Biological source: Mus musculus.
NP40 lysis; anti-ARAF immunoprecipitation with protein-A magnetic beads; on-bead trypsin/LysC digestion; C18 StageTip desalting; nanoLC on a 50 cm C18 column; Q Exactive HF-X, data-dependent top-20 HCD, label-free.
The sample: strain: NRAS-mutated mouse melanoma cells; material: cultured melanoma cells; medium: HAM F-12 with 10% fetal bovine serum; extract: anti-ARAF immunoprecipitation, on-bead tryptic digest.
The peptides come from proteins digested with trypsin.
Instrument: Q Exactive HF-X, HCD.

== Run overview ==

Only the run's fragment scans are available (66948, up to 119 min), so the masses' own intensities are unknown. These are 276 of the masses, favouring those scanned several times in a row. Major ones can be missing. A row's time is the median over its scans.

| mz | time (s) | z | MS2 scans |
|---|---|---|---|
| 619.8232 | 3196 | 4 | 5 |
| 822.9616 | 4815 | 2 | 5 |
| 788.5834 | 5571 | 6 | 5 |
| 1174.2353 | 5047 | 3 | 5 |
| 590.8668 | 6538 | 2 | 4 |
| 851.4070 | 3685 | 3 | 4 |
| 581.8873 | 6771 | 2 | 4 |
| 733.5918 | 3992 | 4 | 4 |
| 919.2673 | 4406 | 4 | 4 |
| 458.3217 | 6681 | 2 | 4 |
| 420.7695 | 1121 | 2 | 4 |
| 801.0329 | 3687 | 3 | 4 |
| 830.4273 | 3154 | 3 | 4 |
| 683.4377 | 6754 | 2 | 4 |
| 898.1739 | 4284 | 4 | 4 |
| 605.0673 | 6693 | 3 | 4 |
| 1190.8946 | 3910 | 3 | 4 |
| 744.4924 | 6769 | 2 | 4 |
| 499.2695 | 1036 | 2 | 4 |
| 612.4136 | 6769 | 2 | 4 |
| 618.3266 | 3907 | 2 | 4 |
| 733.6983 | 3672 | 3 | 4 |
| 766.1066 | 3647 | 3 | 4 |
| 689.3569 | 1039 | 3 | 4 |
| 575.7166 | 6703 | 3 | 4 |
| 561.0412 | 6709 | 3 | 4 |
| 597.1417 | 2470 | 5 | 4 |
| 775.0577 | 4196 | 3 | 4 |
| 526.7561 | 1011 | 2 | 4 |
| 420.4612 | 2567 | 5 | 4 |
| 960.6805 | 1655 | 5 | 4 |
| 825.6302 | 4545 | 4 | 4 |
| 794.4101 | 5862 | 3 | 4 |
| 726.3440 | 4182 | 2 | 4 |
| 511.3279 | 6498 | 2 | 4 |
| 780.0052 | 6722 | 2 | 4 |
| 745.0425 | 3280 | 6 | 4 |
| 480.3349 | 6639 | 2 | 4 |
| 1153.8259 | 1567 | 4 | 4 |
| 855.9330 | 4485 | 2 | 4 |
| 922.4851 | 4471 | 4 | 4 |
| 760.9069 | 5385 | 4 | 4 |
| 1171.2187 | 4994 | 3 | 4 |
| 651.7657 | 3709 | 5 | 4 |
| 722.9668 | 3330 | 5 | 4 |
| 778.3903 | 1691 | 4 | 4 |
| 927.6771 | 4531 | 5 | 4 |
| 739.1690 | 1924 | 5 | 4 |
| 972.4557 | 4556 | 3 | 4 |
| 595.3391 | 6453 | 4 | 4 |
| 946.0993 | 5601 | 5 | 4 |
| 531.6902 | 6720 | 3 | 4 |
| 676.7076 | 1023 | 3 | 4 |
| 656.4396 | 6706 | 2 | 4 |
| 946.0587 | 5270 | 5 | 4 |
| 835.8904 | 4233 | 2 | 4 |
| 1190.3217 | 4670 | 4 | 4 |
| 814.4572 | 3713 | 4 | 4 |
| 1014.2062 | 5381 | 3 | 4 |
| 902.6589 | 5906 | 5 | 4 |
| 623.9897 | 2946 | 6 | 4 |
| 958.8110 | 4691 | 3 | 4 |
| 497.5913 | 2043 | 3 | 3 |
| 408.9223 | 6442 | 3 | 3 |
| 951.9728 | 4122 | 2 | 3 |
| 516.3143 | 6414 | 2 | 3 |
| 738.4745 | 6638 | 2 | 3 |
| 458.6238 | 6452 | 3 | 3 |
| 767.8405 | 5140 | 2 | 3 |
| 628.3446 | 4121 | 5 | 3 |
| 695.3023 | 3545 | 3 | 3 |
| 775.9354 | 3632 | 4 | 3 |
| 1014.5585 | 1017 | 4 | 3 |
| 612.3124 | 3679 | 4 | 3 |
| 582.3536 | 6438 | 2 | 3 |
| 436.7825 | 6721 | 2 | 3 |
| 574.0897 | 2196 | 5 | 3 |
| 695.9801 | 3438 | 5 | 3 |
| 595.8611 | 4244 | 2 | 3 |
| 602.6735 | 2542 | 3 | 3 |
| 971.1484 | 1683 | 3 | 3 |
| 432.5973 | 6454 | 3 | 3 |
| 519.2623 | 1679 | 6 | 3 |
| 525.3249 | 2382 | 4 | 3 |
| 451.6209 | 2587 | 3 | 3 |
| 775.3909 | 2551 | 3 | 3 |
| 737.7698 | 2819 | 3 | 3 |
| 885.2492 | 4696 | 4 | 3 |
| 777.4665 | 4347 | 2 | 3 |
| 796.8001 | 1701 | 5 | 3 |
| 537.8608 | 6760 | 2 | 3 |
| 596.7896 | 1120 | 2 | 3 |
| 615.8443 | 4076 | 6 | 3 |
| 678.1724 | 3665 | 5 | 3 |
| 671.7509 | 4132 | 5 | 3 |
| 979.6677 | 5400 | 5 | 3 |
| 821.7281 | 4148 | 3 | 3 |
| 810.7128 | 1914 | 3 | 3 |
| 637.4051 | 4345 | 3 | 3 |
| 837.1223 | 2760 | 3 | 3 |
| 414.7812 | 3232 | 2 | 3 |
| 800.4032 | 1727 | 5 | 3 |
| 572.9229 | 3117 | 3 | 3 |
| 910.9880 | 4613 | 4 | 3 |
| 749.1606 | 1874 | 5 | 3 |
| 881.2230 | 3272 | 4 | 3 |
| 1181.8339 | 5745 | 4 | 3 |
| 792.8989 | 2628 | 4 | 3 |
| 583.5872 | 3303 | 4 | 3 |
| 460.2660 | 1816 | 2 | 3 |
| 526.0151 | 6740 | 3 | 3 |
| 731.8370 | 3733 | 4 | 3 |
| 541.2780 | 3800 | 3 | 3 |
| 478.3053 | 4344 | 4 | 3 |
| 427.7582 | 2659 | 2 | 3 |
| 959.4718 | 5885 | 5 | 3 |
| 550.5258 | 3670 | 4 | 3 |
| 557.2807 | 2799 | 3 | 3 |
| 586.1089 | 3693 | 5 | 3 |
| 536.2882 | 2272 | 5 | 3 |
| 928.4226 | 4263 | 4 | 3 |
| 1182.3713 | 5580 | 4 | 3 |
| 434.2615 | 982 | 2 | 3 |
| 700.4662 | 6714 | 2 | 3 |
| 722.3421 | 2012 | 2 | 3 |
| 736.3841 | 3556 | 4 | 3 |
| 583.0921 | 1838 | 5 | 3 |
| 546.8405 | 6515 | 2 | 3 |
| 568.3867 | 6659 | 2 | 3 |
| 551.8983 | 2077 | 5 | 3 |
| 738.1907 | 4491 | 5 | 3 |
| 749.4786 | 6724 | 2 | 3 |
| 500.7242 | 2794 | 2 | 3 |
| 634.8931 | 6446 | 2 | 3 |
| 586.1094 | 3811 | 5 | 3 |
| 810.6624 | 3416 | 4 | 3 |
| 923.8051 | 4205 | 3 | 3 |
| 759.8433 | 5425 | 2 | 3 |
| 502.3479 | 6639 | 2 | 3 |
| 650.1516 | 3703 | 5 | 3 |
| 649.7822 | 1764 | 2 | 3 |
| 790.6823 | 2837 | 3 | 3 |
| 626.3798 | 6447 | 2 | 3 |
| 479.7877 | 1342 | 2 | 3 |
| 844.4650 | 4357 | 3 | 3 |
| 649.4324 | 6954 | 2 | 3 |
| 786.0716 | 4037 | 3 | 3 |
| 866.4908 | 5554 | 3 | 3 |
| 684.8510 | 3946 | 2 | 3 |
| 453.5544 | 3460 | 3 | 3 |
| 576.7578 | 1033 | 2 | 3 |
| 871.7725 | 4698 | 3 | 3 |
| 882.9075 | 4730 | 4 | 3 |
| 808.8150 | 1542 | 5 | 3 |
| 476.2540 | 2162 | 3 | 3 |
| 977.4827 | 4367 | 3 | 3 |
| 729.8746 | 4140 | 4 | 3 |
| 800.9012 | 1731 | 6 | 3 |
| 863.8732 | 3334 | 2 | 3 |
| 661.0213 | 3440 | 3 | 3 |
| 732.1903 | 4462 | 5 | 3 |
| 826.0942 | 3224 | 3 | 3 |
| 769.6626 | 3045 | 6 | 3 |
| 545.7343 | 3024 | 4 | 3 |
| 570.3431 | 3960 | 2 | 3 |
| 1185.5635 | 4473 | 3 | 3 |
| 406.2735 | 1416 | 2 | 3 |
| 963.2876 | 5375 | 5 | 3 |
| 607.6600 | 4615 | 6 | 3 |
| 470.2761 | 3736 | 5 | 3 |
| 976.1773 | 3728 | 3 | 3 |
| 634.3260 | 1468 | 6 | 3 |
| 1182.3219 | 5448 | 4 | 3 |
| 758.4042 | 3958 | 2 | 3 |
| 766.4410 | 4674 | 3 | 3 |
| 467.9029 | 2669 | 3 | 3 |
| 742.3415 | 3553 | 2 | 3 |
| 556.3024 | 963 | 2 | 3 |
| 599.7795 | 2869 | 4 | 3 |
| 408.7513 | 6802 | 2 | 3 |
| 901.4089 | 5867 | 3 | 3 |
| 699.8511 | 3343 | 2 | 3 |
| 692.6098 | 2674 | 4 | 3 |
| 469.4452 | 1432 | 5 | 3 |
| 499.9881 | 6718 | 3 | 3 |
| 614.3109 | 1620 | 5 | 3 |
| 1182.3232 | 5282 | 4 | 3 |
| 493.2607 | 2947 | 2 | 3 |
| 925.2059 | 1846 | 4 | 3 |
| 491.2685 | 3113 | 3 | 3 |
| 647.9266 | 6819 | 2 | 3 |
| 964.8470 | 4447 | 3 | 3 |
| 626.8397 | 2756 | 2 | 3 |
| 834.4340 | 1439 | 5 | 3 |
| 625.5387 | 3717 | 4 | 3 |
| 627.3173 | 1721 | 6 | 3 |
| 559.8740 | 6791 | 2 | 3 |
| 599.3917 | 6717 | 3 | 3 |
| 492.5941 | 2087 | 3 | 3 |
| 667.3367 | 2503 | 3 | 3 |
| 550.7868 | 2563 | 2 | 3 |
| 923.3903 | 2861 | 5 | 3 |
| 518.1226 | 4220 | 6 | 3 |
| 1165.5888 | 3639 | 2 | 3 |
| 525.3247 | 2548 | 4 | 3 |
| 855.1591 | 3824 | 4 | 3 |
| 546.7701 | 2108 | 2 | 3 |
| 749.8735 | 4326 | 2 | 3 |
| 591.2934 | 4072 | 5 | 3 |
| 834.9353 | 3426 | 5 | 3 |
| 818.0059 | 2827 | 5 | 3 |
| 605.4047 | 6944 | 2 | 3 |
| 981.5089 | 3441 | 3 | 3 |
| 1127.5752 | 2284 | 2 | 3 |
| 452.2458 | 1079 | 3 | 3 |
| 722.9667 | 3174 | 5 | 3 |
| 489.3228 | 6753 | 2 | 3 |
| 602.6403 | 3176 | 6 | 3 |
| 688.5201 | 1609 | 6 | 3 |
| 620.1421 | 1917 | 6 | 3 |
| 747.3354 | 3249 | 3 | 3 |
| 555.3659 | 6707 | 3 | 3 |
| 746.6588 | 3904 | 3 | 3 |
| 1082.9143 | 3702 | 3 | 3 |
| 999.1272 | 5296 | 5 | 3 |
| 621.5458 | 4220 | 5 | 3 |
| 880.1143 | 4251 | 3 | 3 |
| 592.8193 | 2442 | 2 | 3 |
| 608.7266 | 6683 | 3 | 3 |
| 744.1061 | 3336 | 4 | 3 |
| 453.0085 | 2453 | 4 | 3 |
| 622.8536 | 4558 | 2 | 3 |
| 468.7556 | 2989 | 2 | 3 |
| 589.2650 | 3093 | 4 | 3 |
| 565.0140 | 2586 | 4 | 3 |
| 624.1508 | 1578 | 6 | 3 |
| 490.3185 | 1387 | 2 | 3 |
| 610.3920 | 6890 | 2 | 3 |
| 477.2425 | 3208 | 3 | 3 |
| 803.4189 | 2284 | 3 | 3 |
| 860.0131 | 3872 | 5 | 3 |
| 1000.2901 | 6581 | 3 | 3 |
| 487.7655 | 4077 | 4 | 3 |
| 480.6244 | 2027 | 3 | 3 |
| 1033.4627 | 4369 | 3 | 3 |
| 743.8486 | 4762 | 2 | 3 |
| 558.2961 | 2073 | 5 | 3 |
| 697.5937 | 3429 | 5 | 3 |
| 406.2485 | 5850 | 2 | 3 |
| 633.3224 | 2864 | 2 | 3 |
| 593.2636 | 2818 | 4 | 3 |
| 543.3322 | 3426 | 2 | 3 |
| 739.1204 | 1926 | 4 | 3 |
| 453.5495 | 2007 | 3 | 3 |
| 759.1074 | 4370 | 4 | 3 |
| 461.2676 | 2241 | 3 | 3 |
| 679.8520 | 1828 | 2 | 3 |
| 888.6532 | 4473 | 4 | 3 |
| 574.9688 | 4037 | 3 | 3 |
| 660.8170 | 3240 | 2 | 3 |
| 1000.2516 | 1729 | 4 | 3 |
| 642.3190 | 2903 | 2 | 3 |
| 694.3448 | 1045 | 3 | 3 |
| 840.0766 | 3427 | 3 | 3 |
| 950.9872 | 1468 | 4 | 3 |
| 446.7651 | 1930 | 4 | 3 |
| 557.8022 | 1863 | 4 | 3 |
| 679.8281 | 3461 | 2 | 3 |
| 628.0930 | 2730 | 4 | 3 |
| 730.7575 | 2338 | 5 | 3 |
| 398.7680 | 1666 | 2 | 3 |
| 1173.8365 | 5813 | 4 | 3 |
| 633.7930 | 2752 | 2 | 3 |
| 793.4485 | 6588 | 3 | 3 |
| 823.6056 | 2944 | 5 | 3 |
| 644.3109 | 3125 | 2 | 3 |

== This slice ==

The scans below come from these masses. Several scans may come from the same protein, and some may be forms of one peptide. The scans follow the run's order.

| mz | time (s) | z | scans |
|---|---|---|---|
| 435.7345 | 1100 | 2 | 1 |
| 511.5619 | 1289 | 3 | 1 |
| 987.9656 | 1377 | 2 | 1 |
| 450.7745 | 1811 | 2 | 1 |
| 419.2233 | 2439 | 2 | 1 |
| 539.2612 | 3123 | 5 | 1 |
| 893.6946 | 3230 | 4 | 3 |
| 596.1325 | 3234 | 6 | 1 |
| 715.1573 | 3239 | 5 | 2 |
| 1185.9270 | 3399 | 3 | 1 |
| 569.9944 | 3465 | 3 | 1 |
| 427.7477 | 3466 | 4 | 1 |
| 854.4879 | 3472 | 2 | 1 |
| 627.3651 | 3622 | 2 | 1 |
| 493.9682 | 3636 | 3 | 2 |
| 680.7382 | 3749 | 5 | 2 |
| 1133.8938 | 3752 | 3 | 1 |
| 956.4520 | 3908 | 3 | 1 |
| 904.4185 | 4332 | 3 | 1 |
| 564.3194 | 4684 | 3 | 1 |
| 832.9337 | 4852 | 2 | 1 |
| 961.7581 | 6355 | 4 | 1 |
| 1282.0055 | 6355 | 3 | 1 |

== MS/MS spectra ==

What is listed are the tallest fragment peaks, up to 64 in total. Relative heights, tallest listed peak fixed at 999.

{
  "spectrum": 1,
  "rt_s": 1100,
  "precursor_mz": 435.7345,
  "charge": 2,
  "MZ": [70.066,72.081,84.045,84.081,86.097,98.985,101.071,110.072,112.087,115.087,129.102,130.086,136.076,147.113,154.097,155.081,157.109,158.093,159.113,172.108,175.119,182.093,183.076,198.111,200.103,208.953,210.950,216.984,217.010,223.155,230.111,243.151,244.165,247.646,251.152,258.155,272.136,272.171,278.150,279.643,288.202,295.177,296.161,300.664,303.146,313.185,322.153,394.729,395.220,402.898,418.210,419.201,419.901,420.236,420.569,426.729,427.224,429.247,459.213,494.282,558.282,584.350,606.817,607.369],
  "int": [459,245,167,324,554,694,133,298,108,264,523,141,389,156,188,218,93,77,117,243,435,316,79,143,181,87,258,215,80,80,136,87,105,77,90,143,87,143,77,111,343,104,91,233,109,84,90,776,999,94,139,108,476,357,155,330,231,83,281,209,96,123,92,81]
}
Marked peaks: {"y1 +R": 175.119, "y2 +M(ox)": 322.153, "y3 +H": 459.213, "y4 +V": 558.282, "y4^2+": 279.643, "b2 +QA": 200.103, "b3 +L": 313.185, "y1-H2O": 157.109, "y1-NH3": 158.093, "y2-CH4SO": 258.155, "y4-CH4SO": 494.282, "y4-CH4SO^2+": 247.646, "y5-CH4SO": 607.369, "b2-H2O": 182.093, "b2-NH3": 183.076, "b3-H2O": 295.177, "b3-NH3": 296.161, "a1": 101.071, "a2": 172.108, "p-H2O^2+": 426.729, "p-NH3^2+": 427.224, "immonium V": 72.081, "immonium Q-NH3": 84.045, "immonium L/I": 86.097, "immonium H": 110.072, "immonium R-NH3": 112.087}
Best hit: QALVHM(ox)R (prob. 99%)
From: HECT domain E3 ubiquitin protein ligase 4 (Hectd4, E9Q2E4)

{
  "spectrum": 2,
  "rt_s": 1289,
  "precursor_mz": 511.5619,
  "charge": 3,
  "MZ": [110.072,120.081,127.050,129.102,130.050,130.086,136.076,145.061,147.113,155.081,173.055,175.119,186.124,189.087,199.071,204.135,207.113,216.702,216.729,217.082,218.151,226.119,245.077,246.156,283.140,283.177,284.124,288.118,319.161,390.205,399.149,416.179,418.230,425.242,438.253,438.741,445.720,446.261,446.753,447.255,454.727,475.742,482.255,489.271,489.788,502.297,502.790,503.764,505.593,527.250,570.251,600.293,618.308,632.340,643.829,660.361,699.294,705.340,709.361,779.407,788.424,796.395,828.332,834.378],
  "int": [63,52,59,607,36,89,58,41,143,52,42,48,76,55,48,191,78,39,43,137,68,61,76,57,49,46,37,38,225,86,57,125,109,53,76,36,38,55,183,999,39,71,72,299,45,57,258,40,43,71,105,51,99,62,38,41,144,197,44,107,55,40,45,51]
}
Marked peaks: {"y1 +K": 147.113, "y2 +G": 204.135, "y3 +D": 319.161, "y4 +V": 418.230, "y5 +A": 489.271, "y6 +E": 618.308, "y7 +S": 705.340, "y8 +E": 834.378, "b2 +GD": 173.055, "b4 +KD": 416.179, "b6 +PG": 570.251, "b7 +E": 699.294, "b8 +E": 828.332, "y1-H2O": 129.102, "y1-NH3": 130.086, "y2-H2O": 186.124, "y6-H2O": 600.293, "b3-H2O": 283.140, "b3-NH3": 284.124, "b4-NH3": 399.149, "a2": 145.061, "int. SEA": 288.118}
Best hit: GDKDPGEESEAVDGK (prob. 99%)
From: HECT domain E3 ubiquitin protein ligase 4 (Hectd4, E9Q2E4)

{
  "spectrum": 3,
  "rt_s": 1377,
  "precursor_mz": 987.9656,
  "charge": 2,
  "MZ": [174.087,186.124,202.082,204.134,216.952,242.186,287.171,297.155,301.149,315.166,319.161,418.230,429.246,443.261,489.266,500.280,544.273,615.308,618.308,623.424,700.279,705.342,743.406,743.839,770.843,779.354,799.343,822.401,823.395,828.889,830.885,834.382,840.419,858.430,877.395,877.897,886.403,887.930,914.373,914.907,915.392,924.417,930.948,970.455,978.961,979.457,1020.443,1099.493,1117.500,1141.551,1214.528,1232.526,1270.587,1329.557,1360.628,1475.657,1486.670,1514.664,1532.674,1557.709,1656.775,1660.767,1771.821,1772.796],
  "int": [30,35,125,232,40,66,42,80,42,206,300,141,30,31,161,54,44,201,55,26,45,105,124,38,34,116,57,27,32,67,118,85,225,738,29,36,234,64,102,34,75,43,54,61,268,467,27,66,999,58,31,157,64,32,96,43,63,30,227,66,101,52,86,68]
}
Against scan 2, the neutral mass is about 442.25 Da heavier. Shared peaks include scan 2's y2, y3, y4, y5, y6, y7 and y8. Shifted by that mass: that scan's b2 to 615.308 (b6 here), b4 to 858.430 (b8 here), b7 to 1141.551 (b11 here), b8 to 1270.587 (b12 here).
Marked peaks: {"y2 +GK": 204.134, "y3 +D": 319.161, "y4 +V": 418.230, "y5 +A": 489.266, "y6 +E": 618.308, "y7 +S": 705.342, "y8 +E": 834.382, "y10 +GE": 1020.443, "y11 +P": 1117.500, "y12 +D": 1232.526, "y13 +K": 1360.628, "y14 +D": 1475.657, "y15 +G": 1532.674, "y16 +K": 1660.767, "y16^2+": 830.885, "y18^2+ +SL": 930.948, "b2 +NS": 202.082, "b3 +L": 315.166, "b4 +K": 443.261, "b5 +G": 500.280, "b6 +D": 615.308, "b7 +K": 743.406, "b8 +D": 858.430, "b11 +PGE": 1141.551, "b12 +E": 1270.587, "b14 +SE": 1486.670, "b14^2+": 743.839, "b15 +A": 1557.709, "b15^2+": 779.354, "b16 +V": 1656.775, "b16^2+": 828.889, "b17^2+ +D": 886.403, "b18^2+ +G": 914.907, "y2-H2O": 186.124, "y3-H2O": 301.149, "y11-H2O": 1099.493, "y12-H2O": 1214.528, "y15-H2O": 1514.664, "b3-H2O": 297.155, "b8-H2O": 840.419, "b15-NH3^2+": 770.843, "b17-H2O^2+": 877.395, "b17-NH3^2+": 877.897, "a2": 174.087, "a3": 287.171, "p-H2O^2+": 978.961, "p-NH3^2+": 979.457, "int. LK": 242.186, "int. KGDK": 429.246}
Best hit: NSLKGDKDPGEESEAVDGK (prob. 99%)
From: HECT domain E3 ubiquitin protein ligase 4 (Hectd4, E9Q2E4)

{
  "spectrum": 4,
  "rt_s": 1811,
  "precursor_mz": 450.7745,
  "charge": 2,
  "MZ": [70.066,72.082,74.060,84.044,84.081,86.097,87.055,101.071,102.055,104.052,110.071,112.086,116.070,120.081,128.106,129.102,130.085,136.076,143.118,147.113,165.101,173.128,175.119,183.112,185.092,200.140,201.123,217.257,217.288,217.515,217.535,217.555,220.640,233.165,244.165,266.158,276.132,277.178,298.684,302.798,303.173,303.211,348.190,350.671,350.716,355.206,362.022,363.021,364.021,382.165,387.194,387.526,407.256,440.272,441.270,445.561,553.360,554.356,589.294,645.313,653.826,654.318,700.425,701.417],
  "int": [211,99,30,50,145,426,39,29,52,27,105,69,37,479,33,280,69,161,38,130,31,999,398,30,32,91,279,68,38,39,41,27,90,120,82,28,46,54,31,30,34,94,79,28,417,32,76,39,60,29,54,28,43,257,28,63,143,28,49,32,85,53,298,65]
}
Marked peaks: {"y1 +R": 175.119, "y2 +K": 303.211, "y3 +H": 440.272, "y4 +I": 553.360, "y4^2+": 277.178, "y5 +F": 700.425, "y5^2+": 350.716, "y6^2+ +I": 407.256, "b2 +SI": 201.123, "b3 +F": 348.190, "b2-H2O": 183.112, "b6-NH3^2+": 355.206, "a2": 173.128, "int. HK": 266.158, "immonium K-NH3": 84.081, "immonium L/I": 86.097, "immonium H": 110.071, "immonium R-NH3": 112.086, "immonium F": 120.081}
Best hit: SIFIHKR (prob. 99%)
From: HECT domain E3 ubiquitin protein ligase 4 (Hectd4, E9Q2E4)

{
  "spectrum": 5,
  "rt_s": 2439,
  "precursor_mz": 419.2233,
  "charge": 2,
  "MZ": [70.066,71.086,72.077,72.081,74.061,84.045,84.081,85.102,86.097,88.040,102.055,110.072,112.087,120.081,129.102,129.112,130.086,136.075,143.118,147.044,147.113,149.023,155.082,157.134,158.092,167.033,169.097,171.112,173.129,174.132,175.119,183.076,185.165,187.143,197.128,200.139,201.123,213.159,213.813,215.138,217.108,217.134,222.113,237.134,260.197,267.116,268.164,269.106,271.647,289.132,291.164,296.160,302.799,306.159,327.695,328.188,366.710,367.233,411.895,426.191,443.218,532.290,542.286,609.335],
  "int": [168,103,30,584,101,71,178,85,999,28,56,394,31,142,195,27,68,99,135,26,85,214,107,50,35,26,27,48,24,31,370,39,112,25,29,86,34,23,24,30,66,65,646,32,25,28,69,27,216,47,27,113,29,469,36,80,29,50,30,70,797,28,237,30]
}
Marked peaks: {"y1 +R": 175.119, "y2 +M": 306.159, "y3 +H": 443.218, "y4 +V": 542.286, "y4^2+": 271.647, "y5^2+ +L": 328.188, "b2 +(pyro)-QA": 183.076, "b3 +L": 296.160, "b5 +VH": 532.290, "y1-NH3": 158.092, "y2-NH3": 289.132, "y3-NH3": 426.191, "a1": 84.045, "a2": 155.082, "a3": 268.164, "int. LV-CO": 185.165, "int. LV": 213.159, "int. VH": 237.134, "int. HM": 269.106, "immonium V": 72.081, "immonium L/I": 86.097, "immonium H": 110.072, "immonium R-NH3": 112.087, "immonium R": 129.112}
Best hit: (pyro)-QALVHMR (prob. 99%)
From: HECT domain E3 ubiquitin protein ligase 4 (Hectd4, E9Q2E4)

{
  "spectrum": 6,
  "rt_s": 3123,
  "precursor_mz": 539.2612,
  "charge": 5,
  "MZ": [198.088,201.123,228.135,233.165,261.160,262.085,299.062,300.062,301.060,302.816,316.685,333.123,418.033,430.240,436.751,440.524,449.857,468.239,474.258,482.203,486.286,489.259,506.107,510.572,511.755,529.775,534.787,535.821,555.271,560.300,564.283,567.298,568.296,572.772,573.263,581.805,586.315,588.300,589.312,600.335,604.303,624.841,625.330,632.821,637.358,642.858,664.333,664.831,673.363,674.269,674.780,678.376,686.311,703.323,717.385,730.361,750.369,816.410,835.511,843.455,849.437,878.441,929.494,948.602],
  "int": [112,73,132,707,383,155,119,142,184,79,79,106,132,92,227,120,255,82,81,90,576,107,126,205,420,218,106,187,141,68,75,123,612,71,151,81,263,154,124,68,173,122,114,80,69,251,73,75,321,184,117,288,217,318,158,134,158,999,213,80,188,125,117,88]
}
Marked peaks: {"y5^2+": 316.685, "y8^2+ +SSE": 468.239, "y9^2+ +S": 511.755, "y10^2+ +L": 568.296, "y11^2+ +L": 624.841, "y12^2+ +P": 673.363, "b11^3+": 449.857, "b12^3+ +P": 482.203}
Best hit: REDQSSHEVLQPLLSSSEGRPFR and a calcium ion in place of two protons (+37.947 Da), position not fixed by the fragments (prob. 40%)
From: HECT domain E3 ubiquitin protein ligase 4 (Hectd4, E9Q2E4), if the peptide is right

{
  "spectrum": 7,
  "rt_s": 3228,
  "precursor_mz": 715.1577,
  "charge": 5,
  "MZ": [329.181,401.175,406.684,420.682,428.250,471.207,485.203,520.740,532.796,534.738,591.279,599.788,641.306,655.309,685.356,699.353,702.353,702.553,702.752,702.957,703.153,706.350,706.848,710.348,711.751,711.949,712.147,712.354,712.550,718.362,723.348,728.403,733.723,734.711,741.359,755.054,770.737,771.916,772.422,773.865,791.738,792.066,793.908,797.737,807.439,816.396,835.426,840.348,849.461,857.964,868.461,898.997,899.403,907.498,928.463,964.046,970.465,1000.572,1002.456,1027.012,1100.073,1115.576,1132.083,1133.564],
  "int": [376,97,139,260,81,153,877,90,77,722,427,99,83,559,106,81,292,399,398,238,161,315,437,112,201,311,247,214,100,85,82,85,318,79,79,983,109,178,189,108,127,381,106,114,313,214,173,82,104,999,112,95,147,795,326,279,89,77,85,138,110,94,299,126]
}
Marked peaks: {"y18^2+": 970.465, "y19^2+ +L": 1027.012, "y21^2+ +PL": 1132.083, "y21^3+": 755.054, "y22^3+ +Q": 797.737, "y23^3+ +L": 835.426, "y24^3+ +V": 868.461, "b3 +RED": 401.175, "b7^2+": 420.682, "b8^2+ +E": 485.203, "b9^2+ +V": 534.738, "b10^2+ +L": 591.279, "b11^2+ +Q": 655.309, "y21-CH4SO^2+": 1100.073, "p-CH4SO^5+": 702.353, "p-NH3^5+": 711.751, "int. LGTG": 329.181, "p-CH4SO^5+ isotope": 702.553, "p-CH4SO^5+ 2nd isotope": 702.752, "p-CH4SO^5+ 3rd isotope": 702.957, "p-NH3^5+ isotope": 711.949, "p-NH3^5+ 2nd isotope": 712.147, "p-NH3^5+ 3rd isotope": 712.354}
Best hit: REDQSSHEVLQPLLSSSEGRPFRLGTGANM(ox)EK (prob. 90%)
From: HECT domain E3 ubiquitin protein ligase 4 (Hectd4, E9Q2E4)

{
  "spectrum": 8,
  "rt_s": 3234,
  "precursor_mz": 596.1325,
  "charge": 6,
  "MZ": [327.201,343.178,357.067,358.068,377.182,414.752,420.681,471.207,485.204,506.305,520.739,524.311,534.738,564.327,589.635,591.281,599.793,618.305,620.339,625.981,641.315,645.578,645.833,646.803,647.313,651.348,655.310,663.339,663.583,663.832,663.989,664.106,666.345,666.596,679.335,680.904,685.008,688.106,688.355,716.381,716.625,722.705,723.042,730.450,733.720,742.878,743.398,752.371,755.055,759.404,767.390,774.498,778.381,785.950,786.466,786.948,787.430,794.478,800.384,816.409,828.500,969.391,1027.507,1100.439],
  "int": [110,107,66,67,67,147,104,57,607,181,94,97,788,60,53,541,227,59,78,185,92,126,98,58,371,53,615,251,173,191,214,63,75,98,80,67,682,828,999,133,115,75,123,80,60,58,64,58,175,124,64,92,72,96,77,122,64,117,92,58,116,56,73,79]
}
The same neutral mass as scan 7, at another charge and at about the same time. Shared peaks include scan 7's b7^2+, b8^2+, b9^2+, b10^2+, b11^2+ and y21^3+.
Marked peaks: {"y17^3+": 618.305, "y18^3+ +S": 647.313, "y19^3+ +L": 685.008, "y20^3+ +L": 722.705, "y21^3+ +P": 755.055, "b7^2+": 420.681, "b8 +E": 969.391, "b8^2+": 485.204, "b9^2+ +V": 534.738, "b10^2+ +L": 591.281, "b11^2+ +Q": 655.310, "b21^3+": 778.381, "b11-NH3^2+": 646.803, "y20^3+ isotope": 723.042}
Best hit: REDQSSHEVLQPLLSSSEGRPFRLGTGANM(ox)EK (prob. 90%)
From: HECT domain E3 ubiquitin protein ligase 4 (Hectd4, E9Q2E4)

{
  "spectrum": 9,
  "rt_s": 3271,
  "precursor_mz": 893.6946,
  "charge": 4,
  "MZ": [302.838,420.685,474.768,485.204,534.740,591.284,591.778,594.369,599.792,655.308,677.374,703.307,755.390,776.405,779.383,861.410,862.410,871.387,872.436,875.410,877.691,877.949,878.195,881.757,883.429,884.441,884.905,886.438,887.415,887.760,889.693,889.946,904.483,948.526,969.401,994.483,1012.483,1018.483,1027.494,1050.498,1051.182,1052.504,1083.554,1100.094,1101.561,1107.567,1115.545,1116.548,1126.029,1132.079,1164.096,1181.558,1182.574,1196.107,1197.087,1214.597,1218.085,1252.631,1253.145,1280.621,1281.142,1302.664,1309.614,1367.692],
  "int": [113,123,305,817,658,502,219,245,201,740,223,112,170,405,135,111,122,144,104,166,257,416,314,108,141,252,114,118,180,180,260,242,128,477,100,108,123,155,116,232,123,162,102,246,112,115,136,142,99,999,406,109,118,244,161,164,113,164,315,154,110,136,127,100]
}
Same neutral mass as scan 8, in a different charge state. Shared peaks include that scan's b7^2+, b8, b8^2+, b9^2+, b10^2+ and b11^2+.
Marked peaks: {"y16^2+": 883.429, "y20^2+": 1083.554, "y21^2+ +P": 1132.079, "y22^2+ +Q": 1196.107, "b6": 703.307, "b7^2+ +H": 420.685, "b8 +E": 969.401, "b8^2+": 485.204, "b9^2+ +V": 534.740, "b10 +L": 1181.558, "b10^2+": 591.284, "b11 +Q": 1309.614, "b11^2+": 655.308, "p-CH4SO^4+": 877.691, "p-CH4SO^4+ isotope": 877.949, "p-CH4SO^4+ 2nd isotope": 878.195}
Best hit: REDQSSHEVLQPLLSSSEGRPFRLGTGANM(ox)EK (prob. 90%)
From: HECT domain E3 ubiquitin protein ligase 4 (Hectd4, E9Q2E4)

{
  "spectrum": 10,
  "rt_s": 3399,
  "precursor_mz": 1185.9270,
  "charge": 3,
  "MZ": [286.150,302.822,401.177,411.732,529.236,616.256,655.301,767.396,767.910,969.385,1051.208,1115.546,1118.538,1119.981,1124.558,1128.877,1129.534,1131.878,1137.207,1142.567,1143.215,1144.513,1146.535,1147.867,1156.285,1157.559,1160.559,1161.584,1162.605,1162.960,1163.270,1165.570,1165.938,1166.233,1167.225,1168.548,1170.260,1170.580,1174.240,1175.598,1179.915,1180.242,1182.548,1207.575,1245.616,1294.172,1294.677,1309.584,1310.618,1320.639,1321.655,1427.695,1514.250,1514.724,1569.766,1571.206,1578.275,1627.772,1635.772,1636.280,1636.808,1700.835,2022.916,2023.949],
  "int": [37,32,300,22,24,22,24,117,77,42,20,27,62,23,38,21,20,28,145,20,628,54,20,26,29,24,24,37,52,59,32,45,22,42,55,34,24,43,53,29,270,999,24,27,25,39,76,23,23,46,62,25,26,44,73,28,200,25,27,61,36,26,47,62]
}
Marked peaks: {"y12": 1320.639, "y14^2+ +GR": 767.396, "y24^2+": 1294.172, "y28^2+": 1514.250, "y29^2+ +Q": 1578.275, "y30^2+ +D": 1635.772, "b2 +RE": 286.150, "b3 +D": 401.177, "b4 +Q": 529.236, "b5 +S": 616.256, "b8 +SHE": 969.385, "b11 +VLQ": 1309.584, "b11^2+": 655.301, "b18": 2022.916, "b20^2+ +GR": 1118.538, "y21-NH3^2+": 1115.546, "y29-NH3^2+": 1569.766, "p-H2O^3+": 1179.915, "p-NH3^3+": 1180.242, "y24^2+ isotope": 1294.677, "y30^2+ isotope": 1636.280}
Best hit: REDQSSHEVLQPLLSSSEGRPFRLGTGANMEK (prob. 60%)
From: HECT domain E3 ubiquitin protein ligase 4 (Hectd4, E9Q2E4), if the peptide is right

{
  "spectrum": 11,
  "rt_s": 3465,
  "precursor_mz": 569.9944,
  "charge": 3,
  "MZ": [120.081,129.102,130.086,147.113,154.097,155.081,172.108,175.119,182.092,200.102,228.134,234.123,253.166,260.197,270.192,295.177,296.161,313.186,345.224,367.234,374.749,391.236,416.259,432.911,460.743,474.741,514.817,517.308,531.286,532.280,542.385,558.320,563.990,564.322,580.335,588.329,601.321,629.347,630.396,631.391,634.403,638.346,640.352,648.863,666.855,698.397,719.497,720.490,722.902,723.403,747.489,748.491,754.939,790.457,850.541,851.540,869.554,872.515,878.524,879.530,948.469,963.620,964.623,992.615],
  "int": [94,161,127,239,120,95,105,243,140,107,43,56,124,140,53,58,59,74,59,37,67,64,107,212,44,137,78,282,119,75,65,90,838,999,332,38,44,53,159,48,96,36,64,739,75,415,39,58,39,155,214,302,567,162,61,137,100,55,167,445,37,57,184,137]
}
Compared with scan 1, the neutral mass is about 837.51 Da heavier. Shared peaks include scan 1's b2, b3 and y1. Moved by the same mass, divided by the ion's charge: scan 1's y4^2+ to 698.397 (y12^2+ here).
Marked peaks: {"y1 +R": 175.119, "y3 +AV": 345.224, "y4 +A": 416.259, "y5 +T": 517.308, "y6 +L": 630.396, "y8 +EL": 872.515, "y9^2+ +R": 514.817, "y10^2+ +M": 580.335, "y11^2+ +H": 648.863, "y12^2+ +V": 698.397, "y13^2+ +L": 754.939, "y14^2+ +A": 790.457, "b2 +QA": 200.102, "b3 +L": 313.186, "y11-NH3^2+": 640.352, "b2-H2O": 182.092, "b3-H2O": 295.177, "b3-NH3": 296.161, "b8-NH3": 948.469, "b8-NH3^2+": 474.741, "b9-NH3^2+": 531.286, "b11-NH3^2+": 638.346, "a2": 172.108, "p-H2O^3+": 563.990, "p-NH3^3+": 564.322}
Best hit: QALVHMRELLTAAVR (prob. 99%)
From: HECT domain E3 ubiquitin protein ligase 4 (Hectd4, E9Q2E4)
Another precursor seems to contribute: IRLPPGIMIK/2 at m/z 569.36, with y1 147.113, y2 260.197, b2 270.192, y3 391.236, b6 634.403, b7 747.489, b8 878.524

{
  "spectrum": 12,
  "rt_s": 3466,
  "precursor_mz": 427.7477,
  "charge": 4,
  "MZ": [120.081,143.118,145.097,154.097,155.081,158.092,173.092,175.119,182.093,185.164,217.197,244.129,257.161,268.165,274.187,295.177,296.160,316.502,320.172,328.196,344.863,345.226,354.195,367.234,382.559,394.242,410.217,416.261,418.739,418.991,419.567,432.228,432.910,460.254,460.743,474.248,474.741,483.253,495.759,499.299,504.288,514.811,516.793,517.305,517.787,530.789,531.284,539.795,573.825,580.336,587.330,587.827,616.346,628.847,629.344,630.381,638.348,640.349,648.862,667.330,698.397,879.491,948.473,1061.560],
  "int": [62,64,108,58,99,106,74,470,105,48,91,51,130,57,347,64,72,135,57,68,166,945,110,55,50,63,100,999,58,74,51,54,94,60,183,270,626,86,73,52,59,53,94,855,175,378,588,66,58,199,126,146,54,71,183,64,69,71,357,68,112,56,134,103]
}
The same neutral mass as scan 11, at another charge and at about the same time. Shared peaks include that scan's y3, y4, y5, y6, y9^2+, y10^2+, y11^2+ and y12^2+.
Marked peaks: {"y1 +R": 175.119, "y2 +V": 274.187, "y3 +A": 345.226, "y4 +A": 416.261, "y5 +T": 517.305, "y6 +L": 630.381, "y9^2+ +REL": 514.811, "y10^2+ +M": 580.336, "y11^2+ +H": 648.862, "y11^3+": 432.910, "y12^2+ +V": 698.397, "b8^2+": 483.253, "b9^2+ +L": 539.795, "y1-NH3": 158.092, "y2-NH3": 257.161, "y3-NH3": 328.196, "y5-H2O": 499.299, "y11-NH3^2+": 640.349, "b2-H2O": 182.093, "b3-H2O": 295.177, "b3-NH3": 296.160, "b4-H2O": 394.242, "b7-NH3^2+": 410.217, "b8-NH3": 948.473, "b8-H2O^2+": 474.248, "b8-NH3^2+": 474.741, "b9-NH3": 1061.560, "b9-H2O^2+": 530.789, "b9-NH3^2+": 531.284, "b10-H2O^2+": 587.330, "b10-NH3^2+": 587.827, "b11-NH3^2+": 638.348, "int. TA-CO": 145.097, "int. TA-H2O": 155.081, "int. TA": 173.092, "int. TAA": 244.129}
Best hit: QALVHMRELLTAAVR (prob. 99%)
From: HECT domain E3 ubiquitin protein ligase 4 (Hectd4, E9Q2E4)

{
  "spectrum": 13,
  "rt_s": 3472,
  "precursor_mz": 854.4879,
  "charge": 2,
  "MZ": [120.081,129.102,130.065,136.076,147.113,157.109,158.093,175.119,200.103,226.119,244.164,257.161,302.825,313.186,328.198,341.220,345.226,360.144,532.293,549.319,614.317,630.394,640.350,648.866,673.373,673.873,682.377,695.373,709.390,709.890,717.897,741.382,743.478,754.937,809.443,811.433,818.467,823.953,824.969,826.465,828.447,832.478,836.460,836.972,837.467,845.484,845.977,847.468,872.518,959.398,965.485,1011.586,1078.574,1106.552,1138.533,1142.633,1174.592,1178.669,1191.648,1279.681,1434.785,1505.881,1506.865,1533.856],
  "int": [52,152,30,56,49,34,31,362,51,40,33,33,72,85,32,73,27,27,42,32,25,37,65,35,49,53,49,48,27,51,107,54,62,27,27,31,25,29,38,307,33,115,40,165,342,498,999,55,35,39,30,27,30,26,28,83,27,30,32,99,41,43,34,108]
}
The same neutral mass as scan 11, at another charge and at about the same time. The peaks in common include scan 11's b2, b3, y1, y3, y6, y8, y11^2+ and y13^2+.
Marked peaks: {"y1 +R": 175.119, "y3 +AV": 345.226, "y6 +LTA": 630.394, "y7 +L": 743.478, "y8 +E": 872.518, "y11^2+ +HMR": 648.866, "y13^2+ +LV": 754.937, "b2 +QA": 200.103, "b3 +L": 313.186, "b5 +VH": 549.319, "b7 +MR": 836.460, "b8 +E": 965.485, "b9 +L": 1078.574, "b10 +L": 1191.648, "b12^2+ +TA": 682.377, "b13 +A": 1434.785, "b13^2+": 717.897, "b14 +V": 1533.856, "y1-H2O": 157.109, "y1-NH3": 158.093, "y2-NH3": 257.161, "y3-NH3": 328.198, "y9-NH3": 1011.586, "y10-NH3": 1142.633, "y11-NH3": 1279.681, "y11-NH3^2+": 640.350, "b5-NH3": 532.293, "b12-H2O^2+": 673.373, "b12-NH3^2+": 673.873, "b13-NH3^2+": 709.390, "p-H2O^2+": 845.484, "p-NH3^2+": 845.977}
Best hit: QALVHMRELLTAAVR (prob. 99%)
From: HECT domain E3 ubiquitin protein ligase 4 (Hectd4, E9Q2E4)

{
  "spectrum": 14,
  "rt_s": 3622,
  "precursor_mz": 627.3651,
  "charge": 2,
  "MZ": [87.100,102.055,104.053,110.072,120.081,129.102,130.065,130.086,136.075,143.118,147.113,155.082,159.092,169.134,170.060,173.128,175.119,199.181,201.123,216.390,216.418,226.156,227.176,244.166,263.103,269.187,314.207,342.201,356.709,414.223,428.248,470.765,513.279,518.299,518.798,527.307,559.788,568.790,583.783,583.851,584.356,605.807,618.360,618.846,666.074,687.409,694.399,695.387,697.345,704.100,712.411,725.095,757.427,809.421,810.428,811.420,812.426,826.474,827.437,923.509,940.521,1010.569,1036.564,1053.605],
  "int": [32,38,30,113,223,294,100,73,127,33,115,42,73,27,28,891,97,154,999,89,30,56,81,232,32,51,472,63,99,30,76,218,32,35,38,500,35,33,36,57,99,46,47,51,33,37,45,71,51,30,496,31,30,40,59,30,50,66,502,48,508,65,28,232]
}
Marked peaks: {"y1 +K": 147.113, "y2 +P": 244.166, "y4 +PS": 428.248, "y5 +R": 584.356, "y6 +Q": 712.411, "y6^2+": 356.709, "y7 +D": 827.437, "y7^2+": 414.223, "y8 +L": 940.521, "y8^2+": 470.765, "y9 +L": 1053.605, "y9^2+": 527.307, "y10^2+ +L": 583.851, "b2 +SL": 201.123, "b3 +L": 314.207, "b7": 826.474, "b9 +PS": 1010.569, "y1-H2O": 129.102, "y1-NH3": 130.086, "y2-H2O": 226.156, "y6-H2O": 694.399, "y6-NH3": 695.387, "y7-H2O": 809.421, "y9-H2O^2+": 518.299, "y9-NH3^2+": 518.798, "a2": 173.128, "p-H2O^2+": 618.360, "p-NH3^2+": 618.846, "int. LL-CO": 199.181, "int. LL": 227.176, "int. LLD": 342.201, "int. LDQR": 513.279}
Best hit: SLLLDQRPSPK (prob. 99%)
From: HECT domain E3 ubiquitin protein ligase 4 (Hectd4, E9Q2E4)

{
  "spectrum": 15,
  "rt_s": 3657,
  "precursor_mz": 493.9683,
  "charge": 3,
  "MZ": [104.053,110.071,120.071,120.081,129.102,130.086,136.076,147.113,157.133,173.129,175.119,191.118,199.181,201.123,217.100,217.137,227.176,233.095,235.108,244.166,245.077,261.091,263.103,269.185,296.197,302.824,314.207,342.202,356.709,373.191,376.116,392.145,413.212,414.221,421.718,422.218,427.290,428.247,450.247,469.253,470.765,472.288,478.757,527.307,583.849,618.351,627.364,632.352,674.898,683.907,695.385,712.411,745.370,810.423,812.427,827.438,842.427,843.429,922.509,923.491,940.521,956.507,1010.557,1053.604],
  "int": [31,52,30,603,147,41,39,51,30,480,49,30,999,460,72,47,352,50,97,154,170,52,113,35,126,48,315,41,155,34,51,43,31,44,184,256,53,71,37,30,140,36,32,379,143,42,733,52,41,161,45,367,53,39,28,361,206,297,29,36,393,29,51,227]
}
Against scan 14, the neutral mass is about 226.17 Da heavier. Recurring here: scan 14's y6^2+, y7, y7^2+, y8, y8^2+, y9, y9^2+ and y10^2+. Shifted by that mass: scan 14's b2 to 427.290 (b4 here).
Marked peaks: {"y1 +K": 147.113, "y2 +P": 244.166, "y4 +PS": 428.247, "y6 +QR": 712.411, "y6^2+": 356.709, "y7 +D": 827.438, "y7^2+": 414.221, "y8 +L": 940.521, "y8^2+": 470.765, "y9 +L": 1053.604, "y9^2+": 527.307, "y10^2+ +L": 583.849, "y11^2+ +S": 627.364, "y12^2+ +L": 683.907, "b2 +LL": 227.176, "b3 +S": 314.207, "b4 +L": 427.290, "y1-H2O": 129.102, "y1-NH3": 130.086, "y6-NH3": 695.385, "y8-H2O": 922.509, "y8-NH3": 923.491, "y12-H2O^2+": 674.898, "b3-H2O": 296.197, "a2": 199.181, "int. LS-CO": 173.129, "int. LS": 201.123, "int. LLD": 342.202, "int. QRPS": 469.253}
Best hit: LLSLLLDQRPSPK (prob. 99%)
From: HECT domain E3 ubiquitin protein ligase 4 (Hectd4, E9Q2E4)

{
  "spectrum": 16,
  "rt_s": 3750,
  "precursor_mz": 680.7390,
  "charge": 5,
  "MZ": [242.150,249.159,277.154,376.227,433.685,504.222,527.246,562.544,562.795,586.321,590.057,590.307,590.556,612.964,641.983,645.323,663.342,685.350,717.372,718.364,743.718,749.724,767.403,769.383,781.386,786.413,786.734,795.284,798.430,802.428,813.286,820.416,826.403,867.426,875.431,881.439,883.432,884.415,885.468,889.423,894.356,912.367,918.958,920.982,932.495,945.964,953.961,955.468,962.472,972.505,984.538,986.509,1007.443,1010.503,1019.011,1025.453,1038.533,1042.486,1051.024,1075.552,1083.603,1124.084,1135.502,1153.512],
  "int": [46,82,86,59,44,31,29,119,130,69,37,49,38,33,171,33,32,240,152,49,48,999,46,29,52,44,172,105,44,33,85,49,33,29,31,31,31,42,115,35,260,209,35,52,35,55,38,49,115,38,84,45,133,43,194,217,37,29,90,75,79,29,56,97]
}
Marked peaks: {"y14^2+": 767.403, "y16^2+ +SE": 875.431, "y17^2+ +S": 918.958, "y17^3+": 612.964, "y18^2+ +S": 962.472, "y18^3+": 641.983, "y19^2+ +L": 1019.011, "y20^2+ +L": 1075.552, "y20^3+": 717.372, "y21^2+ +P": 1124.084, "y21^3+": 749.724, "b8": 912.367, "b9 +L": 1025.453, "b10 +Q": 1153.512, "y18-NH3^2+": 953.961, "y19-NH3^2+": 1010.503, "b7-H2O": 795.284, "b8-H2O": 894.356, "b9-H2O": 1007.443, "b10-H2O": 1135.502, "int. LQ": 242.150}
Best hit: EDQSSHEVLQPLLSSSEGRPFRLGTGANMEK (prob. 90%)
From: HECT domain E3 ubiquitin protein ligase 4 (Hectd4, E9Q2E4)

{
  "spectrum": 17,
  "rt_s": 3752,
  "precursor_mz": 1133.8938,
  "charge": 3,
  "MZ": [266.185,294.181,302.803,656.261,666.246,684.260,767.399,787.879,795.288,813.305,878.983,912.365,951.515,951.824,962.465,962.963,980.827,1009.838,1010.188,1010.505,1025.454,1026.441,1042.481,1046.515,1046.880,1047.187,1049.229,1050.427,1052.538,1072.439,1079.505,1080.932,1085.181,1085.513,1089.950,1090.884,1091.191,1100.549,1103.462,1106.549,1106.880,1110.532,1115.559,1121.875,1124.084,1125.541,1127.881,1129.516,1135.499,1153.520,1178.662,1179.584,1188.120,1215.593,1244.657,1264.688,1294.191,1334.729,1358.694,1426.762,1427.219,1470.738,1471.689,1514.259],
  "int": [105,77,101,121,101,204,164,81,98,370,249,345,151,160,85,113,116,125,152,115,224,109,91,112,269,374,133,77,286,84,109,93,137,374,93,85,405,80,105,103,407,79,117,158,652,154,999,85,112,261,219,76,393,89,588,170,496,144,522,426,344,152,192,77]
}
The same neutral mass as scan 16, in a different charge state and at about the same time. The peaks in common include that scan's b8, b9, b10, y14^2+ and y21^2+.
Marked peaks: {"y14^2+": 767.399, "y21^2+": 1124.084, "y22^2+ +Q": 1188.120, "y23^2+ +L": 1244.657, "y24^2+ +V": 1294.191, "y25^2+ +E": 1358.694, "y26^2+ +H": 1427.219, "y27^2+ +S": 1470.738, "y28^2+ +S": 1514.259, "y29^3+ +Q": 1052.538, "y30^3+ +D": 1090.884, "b6": 684.260, "b7 +E": 813.305, "b8 +V": 912.365, "b9 +L": 1025.454, "b10 +Q": 1153.520, "b18^2+": 962.465, "y19-NH3^2+": 1010.505, "y21-NH3^2+": 1115.559, "y22-NH3^2+": 1179.584, "b6-H2O": 666.246, "b7-H2O": 795.288, "b10-H2O": 1135.499, "a6": 656.261, "p-H2O^3+": 1127.881, "b18^2+ isotope": 962.963}
Best hit: EDQSSHEVLQPLLSSSEGRPFRLGTGANMEK (prob. 90%)
From: HECT domain E3 ubiquitin protein ligase 4 (Hectd4, E9Q2E4)

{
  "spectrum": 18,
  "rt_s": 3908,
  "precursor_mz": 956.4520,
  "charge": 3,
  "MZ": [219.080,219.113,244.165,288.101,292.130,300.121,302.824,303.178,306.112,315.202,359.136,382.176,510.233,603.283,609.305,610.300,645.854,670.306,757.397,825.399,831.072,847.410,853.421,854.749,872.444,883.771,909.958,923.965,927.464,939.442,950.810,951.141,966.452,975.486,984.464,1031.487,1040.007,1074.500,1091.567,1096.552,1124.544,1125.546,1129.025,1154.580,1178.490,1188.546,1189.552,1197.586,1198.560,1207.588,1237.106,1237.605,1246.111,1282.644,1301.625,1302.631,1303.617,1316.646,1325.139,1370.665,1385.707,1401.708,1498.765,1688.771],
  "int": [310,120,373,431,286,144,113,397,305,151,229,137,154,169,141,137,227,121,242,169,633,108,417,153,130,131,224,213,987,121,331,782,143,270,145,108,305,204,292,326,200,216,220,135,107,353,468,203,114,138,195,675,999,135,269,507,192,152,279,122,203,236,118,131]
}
Marked peaks: {"y10^2+": 645.854, "y14^2+": 853.421, "y15^2+ +I": 909.958, "y16^2+ +M": 975.486, "y17^2+ +E": 1040.007, "y18^2+ +L": 1096.552, "y20^2+ +SD": 1197.586, "y21^2+ +P": 1246.111, "y22^3+ +A": 854.749, "y23^2+ +S": 1325.139, "b2 +SM": 219.080, "b3 +S": 306.112, "y17-NH3^2+": 1031.487, "y21-H2O^2+": 1237.106, "b3-H2O": 288.101, "b4-H2O": 359.136, "int. PSD": 300.121}
Best hit: SMSAPSDLEMIGNEDLEFTRANQRR (prob. 90%)
From: HECT domain E3 ubiquitin protein ligase 4 (Hectd4, E9Q2E4)

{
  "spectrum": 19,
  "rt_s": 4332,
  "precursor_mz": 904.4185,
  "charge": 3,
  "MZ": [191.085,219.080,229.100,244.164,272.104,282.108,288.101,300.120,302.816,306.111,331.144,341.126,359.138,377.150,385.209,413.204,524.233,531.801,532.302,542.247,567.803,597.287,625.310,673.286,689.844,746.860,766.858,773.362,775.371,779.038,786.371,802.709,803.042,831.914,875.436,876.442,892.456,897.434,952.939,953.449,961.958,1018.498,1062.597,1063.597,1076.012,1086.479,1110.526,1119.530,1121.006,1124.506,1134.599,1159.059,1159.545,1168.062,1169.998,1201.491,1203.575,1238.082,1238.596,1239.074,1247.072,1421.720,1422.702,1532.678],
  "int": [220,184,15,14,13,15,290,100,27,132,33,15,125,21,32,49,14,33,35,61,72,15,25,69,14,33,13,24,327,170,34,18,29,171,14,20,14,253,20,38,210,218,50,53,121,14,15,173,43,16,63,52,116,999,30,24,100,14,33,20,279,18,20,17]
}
Compared with scan 18, this peptide measures about 156.10 Da lighter. Recurring here: that scan's b2 and b3. Moved by the same mass, divided by the ion's charge: that scan's y10^2+ to 567.803 (y9^2+ here), y14^2+ to 775.371 (y13^2+ here), y15^2+ to 831.914 (y14^2+ here), y16^2+ to 897.434 (y15^2+ here), y17^2+ to 961.958 (y16^2+ here).
Marked peaks: {"y9": 1134.599, "y9^2+": 567.803, "y10^2+ +D": 625.310, "y11^2+ +E": 689.844, "y12^2+ +N": 746.860, "y13^2+ +G": 775.371, "y14^2+ +I": 831.914, "y15^2+ +M": 897.434, "y16^2+ +E": 961.958, "y17^2+ +L": 1018.498, "y18^2+ +D": 1076.012, "y19^2+ +S": 1119.530, "y20^2+ +P": 1168.062, "y21^2+ +A": 1203.575, "y22^2+ +S": 1247.072, "b2 +SM": 219.080, "b3 +S": 306.111, "b4 +A": 377.150, "y13-NH3^2+": 766.858, "y16-H2O^2+": 952.939, "y16-NH3^2+": 953.449, "y19-H2O^2+": 1110.526, "y20-H2O^2+": 1159.059, "y20-NH3^2+": 1159.545, "y22-H2O^2+": 1238.082, "b3-H2O": 288.101, "b4-H2O": 359.138, "a2": 191.085, "int. PSD-H2O": 282.108, "int. PSD": 300.120, "int. PSDL": 413.204, "int. PSDLE": 542.247, "int. PSDLEM": 673.286}
Best hit: SMSAPSDLEMIGNEDLEFTRANQR (prob. 99%)
From: HECT domain E3 ubiquitin protein ligase 4 (Hectd4, E9Q2E4)

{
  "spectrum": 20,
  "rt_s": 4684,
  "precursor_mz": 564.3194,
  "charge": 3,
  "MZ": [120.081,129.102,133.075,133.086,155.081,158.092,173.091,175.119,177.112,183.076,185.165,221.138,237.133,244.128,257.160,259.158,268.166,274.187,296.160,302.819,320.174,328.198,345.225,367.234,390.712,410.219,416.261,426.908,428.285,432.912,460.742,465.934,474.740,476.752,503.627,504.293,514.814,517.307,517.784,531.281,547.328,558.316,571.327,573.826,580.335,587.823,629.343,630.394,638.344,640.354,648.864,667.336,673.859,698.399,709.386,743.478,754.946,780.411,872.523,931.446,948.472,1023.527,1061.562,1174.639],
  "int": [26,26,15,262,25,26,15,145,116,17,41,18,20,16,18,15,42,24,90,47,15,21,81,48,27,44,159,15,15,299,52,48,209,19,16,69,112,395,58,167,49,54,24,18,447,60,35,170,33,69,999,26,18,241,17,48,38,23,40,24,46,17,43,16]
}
Compared with scan 13, the neutral mass is about 17.02 Da lighter. Recurring here: scan 13's y1, y3, y6, y7, y8, y11^2+ and y13^2+. Shifted by that mass: scan 13's b2 to 183.076, b3 to 296.160, b8 to 948.472, b9 to 1061.562, b10 to 1174.639.
Marked peaks: {"y1 +R": 175.119, "y2 +V": 274.187, "y3 +A": 345.225, "y4 +A": 416.261, "y5 +T": 517.307, "y5^2+": 259.158, "y6 +L": 630.394, "y7 +L": 743.478, "y8 +E": 872.523, "y9^2+ +R": 514.814, "y10^2+ +M": 580.335, "y11^2+ +H": 648.864, "y12^2+ +V": 698.399, "y12^3+": 465.934, "y13^2+ +L": 754.946, "y13^3+": 503.627, "b2 +(pyro)-QA": 183.076, "b3 +L": 296.160, "b7^2+": 410.219, "b8 +E": 948.472, "b8^2+": 474.740, "b9 +L": 1061.562, "b9^2+": 531.281, "b10 +L": 1174.639, "b10^2+": 587.823, "b11^2+ +T": 638.344, "b12^2+ +A": 673.859, "b13^2+ +A": 709.386, "y1-NH3": 158.092, "y2-NH3": 257.160, "y3-NH3": 328.198, "y10-H2O^2+": 571.327, "y11-NH3^2+": 640.354, "b8-NH3": 931.446, "b11-H2O^2+": 629.343, "a2": 155.081, "a3": 268.166, "p-H2O^3+": 558.316, "int. TA": 173.091, "int. VH": 237.133, "int. TAA": 244.128}
Best hit: (pyro)-QALVHMRELLTAAVR (prob. 99%)
From: HECT domain E3 ubiquitin protein ligase 4 (Hectd4, E9Q2E4)

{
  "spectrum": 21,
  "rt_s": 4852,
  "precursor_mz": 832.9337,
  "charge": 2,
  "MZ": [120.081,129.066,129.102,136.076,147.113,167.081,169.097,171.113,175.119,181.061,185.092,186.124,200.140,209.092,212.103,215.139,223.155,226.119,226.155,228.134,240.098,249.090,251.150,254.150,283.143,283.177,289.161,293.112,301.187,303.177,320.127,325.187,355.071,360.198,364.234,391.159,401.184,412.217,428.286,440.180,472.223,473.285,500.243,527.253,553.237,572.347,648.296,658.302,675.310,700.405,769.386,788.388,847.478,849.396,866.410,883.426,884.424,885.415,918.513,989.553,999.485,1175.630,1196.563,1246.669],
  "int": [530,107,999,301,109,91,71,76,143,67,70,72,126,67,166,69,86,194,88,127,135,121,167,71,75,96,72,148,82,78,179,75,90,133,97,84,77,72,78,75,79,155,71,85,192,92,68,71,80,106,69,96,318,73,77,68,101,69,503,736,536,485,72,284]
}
Marked peaks: {"y1 +R": 175.119, "y2 +N": 289.161, "y3 +A": 360.198, "y4 +L": 473.285, "y5 +V": 572.347, "y6 +Q": 700.405, "y7 +F": 847.478, "y8 +A": 918.513, "y9 +A": 989.553, "y10 +W": 1175.630, "y11 +A": 1246.669, "b2 +VA": 171.113, "b3-H2O": 254.150, "b4-H2O": 401.184, "b5-H2O": 472.223, "b6-H2O": 658.302, "int. ATM(ox)": 320.127, "immonium F": 120.081}
Best hit: VATM(ox)AWAAFQVLANR (prob. 99%)
From: HECT domain E3 ubiquitin protein ligase 4 (Hectd4, E9Q2E4)

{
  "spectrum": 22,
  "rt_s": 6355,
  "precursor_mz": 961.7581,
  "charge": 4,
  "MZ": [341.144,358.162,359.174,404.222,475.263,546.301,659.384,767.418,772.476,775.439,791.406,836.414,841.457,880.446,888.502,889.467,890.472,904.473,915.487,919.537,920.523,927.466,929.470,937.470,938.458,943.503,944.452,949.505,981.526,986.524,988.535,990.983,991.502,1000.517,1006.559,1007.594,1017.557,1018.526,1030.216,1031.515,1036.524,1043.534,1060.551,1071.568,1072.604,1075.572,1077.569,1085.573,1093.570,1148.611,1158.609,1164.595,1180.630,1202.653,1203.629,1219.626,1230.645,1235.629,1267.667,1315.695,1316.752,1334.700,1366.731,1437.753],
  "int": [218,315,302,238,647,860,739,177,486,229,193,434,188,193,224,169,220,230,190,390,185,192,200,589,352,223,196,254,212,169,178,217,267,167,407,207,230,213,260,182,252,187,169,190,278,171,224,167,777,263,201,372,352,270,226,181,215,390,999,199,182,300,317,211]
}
Marked peaks: {"y3 +QTR": 404.222, "y4 +A": 475.263, "y5 +A": 546.301, "y6 +L": 659.384, "y7 +L": 772.476, "y8 +F": 919.537, "y9 +S": 1006.559, "y11 +SS": 1180.630, "y12 +S": 1267.667, "y13 +V": 1366.731, "y14 +A": 1437.753, "y17^2+ +PDQ": 889.467, "b7": 791.406, "b8 +L": 904.473, "b9 +L": 1017.557, "b11 +GQ": 1202.653, "b14^2+ +LFA": 767.418, "b22^2+": 1203.629, "y10-H2O": 1075.572, "y17-H2O^2+": 880.446, "y18-H2O^2+": 937.470, "b9-NH3": 1000.517, "b16-H2O^2+": 888.502, "b23-NH3^2+": 1230.645, "int. PDQ": 341.144}
Best hit: DKPTYSVLLGQLFAFIGTNPDQAVSSSSFLLAAQTR with an M+1 precursor (prob. 90%)
From: HECT domain E3 ubiquitin protein ligase 4 (Hectd4, E9Q2E4)

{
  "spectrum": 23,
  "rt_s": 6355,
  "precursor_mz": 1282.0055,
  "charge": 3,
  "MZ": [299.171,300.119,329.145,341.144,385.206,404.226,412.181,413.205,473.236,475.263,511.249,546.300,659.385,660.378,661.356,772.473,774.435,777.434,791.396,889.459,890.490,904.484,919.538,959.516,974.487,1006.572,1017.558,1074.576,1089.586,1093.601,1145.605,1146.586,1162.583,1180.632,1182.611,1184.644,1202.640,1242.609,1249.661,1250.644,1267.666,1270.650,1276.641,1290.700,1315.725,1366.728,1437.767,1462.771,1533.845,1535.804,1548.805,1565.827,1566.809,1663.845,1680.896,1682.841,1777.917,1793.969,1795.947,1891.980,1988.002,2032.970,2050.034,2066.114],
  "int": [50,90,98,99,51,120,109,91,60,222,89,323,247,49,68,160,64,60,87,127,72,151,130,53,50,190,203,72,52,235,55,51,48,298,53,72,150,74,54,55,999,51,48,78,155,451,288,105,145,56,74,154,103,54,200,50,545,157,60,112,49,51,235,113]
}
Marked peaks: {"y3 +QTR": 404.226, "y4 +A": 475.263, "y5 +A": 546.300, "y6 +L": 659.385, "y7 +L": 772.473, "y8 +F": 919.538, "y9 +S": 1006.572, "y10 +S": 1093.601, "y11 +S": 1180.632, "y12 +S": 1267.666, "y13 +V": 1366.728, "y14 +A": 1437.767, "y15 +Q": 1565.827, "y17 +PD": 1777.917, "y17^2+": 889.459, "y18 +N": 1891.980, "y20 +GT": 2050.034, "b7": 791.396, "b8 +L": 904.484, "b9 +L": 1017.558, "b10 +G": 1074.576, "b11 +Q": 1202.640, "b12 +L": 1315.725, "b13 +F": 1462.771, "b14 +A": 1533.845, "b15 +F": 1680.896, "b16 +I": 1793.969, "b19 +GTN": 2066.114, "y12-H2O": 1249.661, "y12-NH3": 1250.644, "y15-NH3": 1548.805, "y20-NH3": 2032.970, "y22-H2O^2+": 1146.586, "y23-NH3^2+": 1182.611, "b11-H2O": 1184.644, "b15-NH3": 1663.845, "int. LGQ": 299.171, "int. PDQ": 341.144, "int. PDQA": 412.181, "int. PDQAV": 511.249, "int. PTYSVL": 661.356}
Best hit: DKPTYSVLLGQLFAFIGTNPDQAVSSSSFLLAAQTR with an M+1 precursor (prob. 99%)
From: HECT domain E3 ubiquitin protein ligase 4 (Hectd4, E9Q2E4)

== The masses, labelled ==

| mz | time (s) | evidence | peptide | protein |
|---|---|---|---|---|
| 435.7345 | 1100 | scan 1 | QALVHM(ox)R | Hectd4 |
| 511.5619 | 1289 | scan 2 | GDKDPGEESEAVDGK | Hectd4 |
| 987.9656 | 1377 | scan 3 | NSLKGDKDPGEESEAVDGK | Hectd4 |
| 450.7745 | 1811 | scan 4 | SIFIHKR | Hectd4 |
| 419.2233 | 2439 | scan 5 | (pyro)-QALVHMR | Hectd4 |
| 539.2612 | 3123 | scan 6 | REDQSSHEVLQPLLSSSEGRPFR and a calcium ion in place of two protons (+37.947 Da), position not fixed by the fragments (only a guess) | Hectd4, if the peptide is right |
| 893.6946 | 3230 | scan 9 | REDQSSHEVLQPLLSSSEGRPFRLGTGANM(ox)EK | Hectd4 |
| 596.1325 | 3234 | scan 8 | REDQSSHEVLQPLLSSSEGRPFRLGTGANM(ox)EK | Hectd4 |
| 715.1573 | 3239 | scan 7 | REDQSSHEVLQPLLSSSEGRPFRLGTGANM(ox)EK | Hectd4 |
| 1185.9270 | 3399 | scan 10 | REDQSSHEVLQPLLSSSEGRPFRLGTGANMEK (uncertain) | Hectd4, if the peptide is right |
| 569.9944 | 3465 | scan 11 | QALVHMRELLTAAVR | Hectd4 |
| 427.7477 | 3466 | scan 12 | QALVHMRELLTAAVR | Hectd4 |
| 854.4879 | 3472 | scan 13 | QALVHMRELLTAAVR | Hectd4 |
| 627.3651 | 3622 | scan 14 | SLLLDQRPSPK | Hectd4 |
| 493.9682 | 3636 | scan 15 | LLSLLLDQRPSPK | Hectd4 |
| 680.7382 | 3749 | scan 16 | EDQSSHEVLQPLLSSSEGRPFRLGTGANMEK | Hectd4 |
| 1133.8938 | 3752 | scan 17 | EDQSSHEVLQPLLSSSEGRPFRLGTGANMEK | Hectd4 |
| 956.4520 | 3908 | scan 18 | SMSAPSDLEMIGNEDLEFTRANQRR | Hectd4 |
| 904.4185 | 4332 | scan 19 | SMSAPSDLEMIGNEDLEFTRANQR | Hectd4 |
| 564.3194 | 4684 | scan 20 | (pyro)-QALVHMRELLTAAVR | Hectd4 |
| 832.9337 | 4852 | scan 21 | VATM(ox)AWAAFQVLANR | Hectd4 |
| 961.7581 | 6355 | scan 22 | DKPTYSVLLGQLFAFIGTNPDQAVSSSSFLLAAQTR with an M+1 precursor | Hectd4 |
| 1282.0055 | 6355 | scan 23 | DKPTYSVLLGQLFAFIGTNPDQAVSSSSFLLAAQTR with an M+1 precursor | Hectd4 |

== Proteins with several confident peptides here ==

- Scans 1, 2, 3, 4, 5, 7, 8, 9, 11, 12, 13, 14, 15, 16, 17, 18, 19, 20, 21, 22 and 23: 13 peptides of HECT domain E3 ubiquitin protein ligase 4 (Hectd4, E9Q2E4). These scans cover residues 1528-1552, 1576-1611, 1620-1634, 1742-1756, 1833-1845, 1933-1951 and 1953-1990 of its 4418 residues. Scans 6 and 10 may belong here too.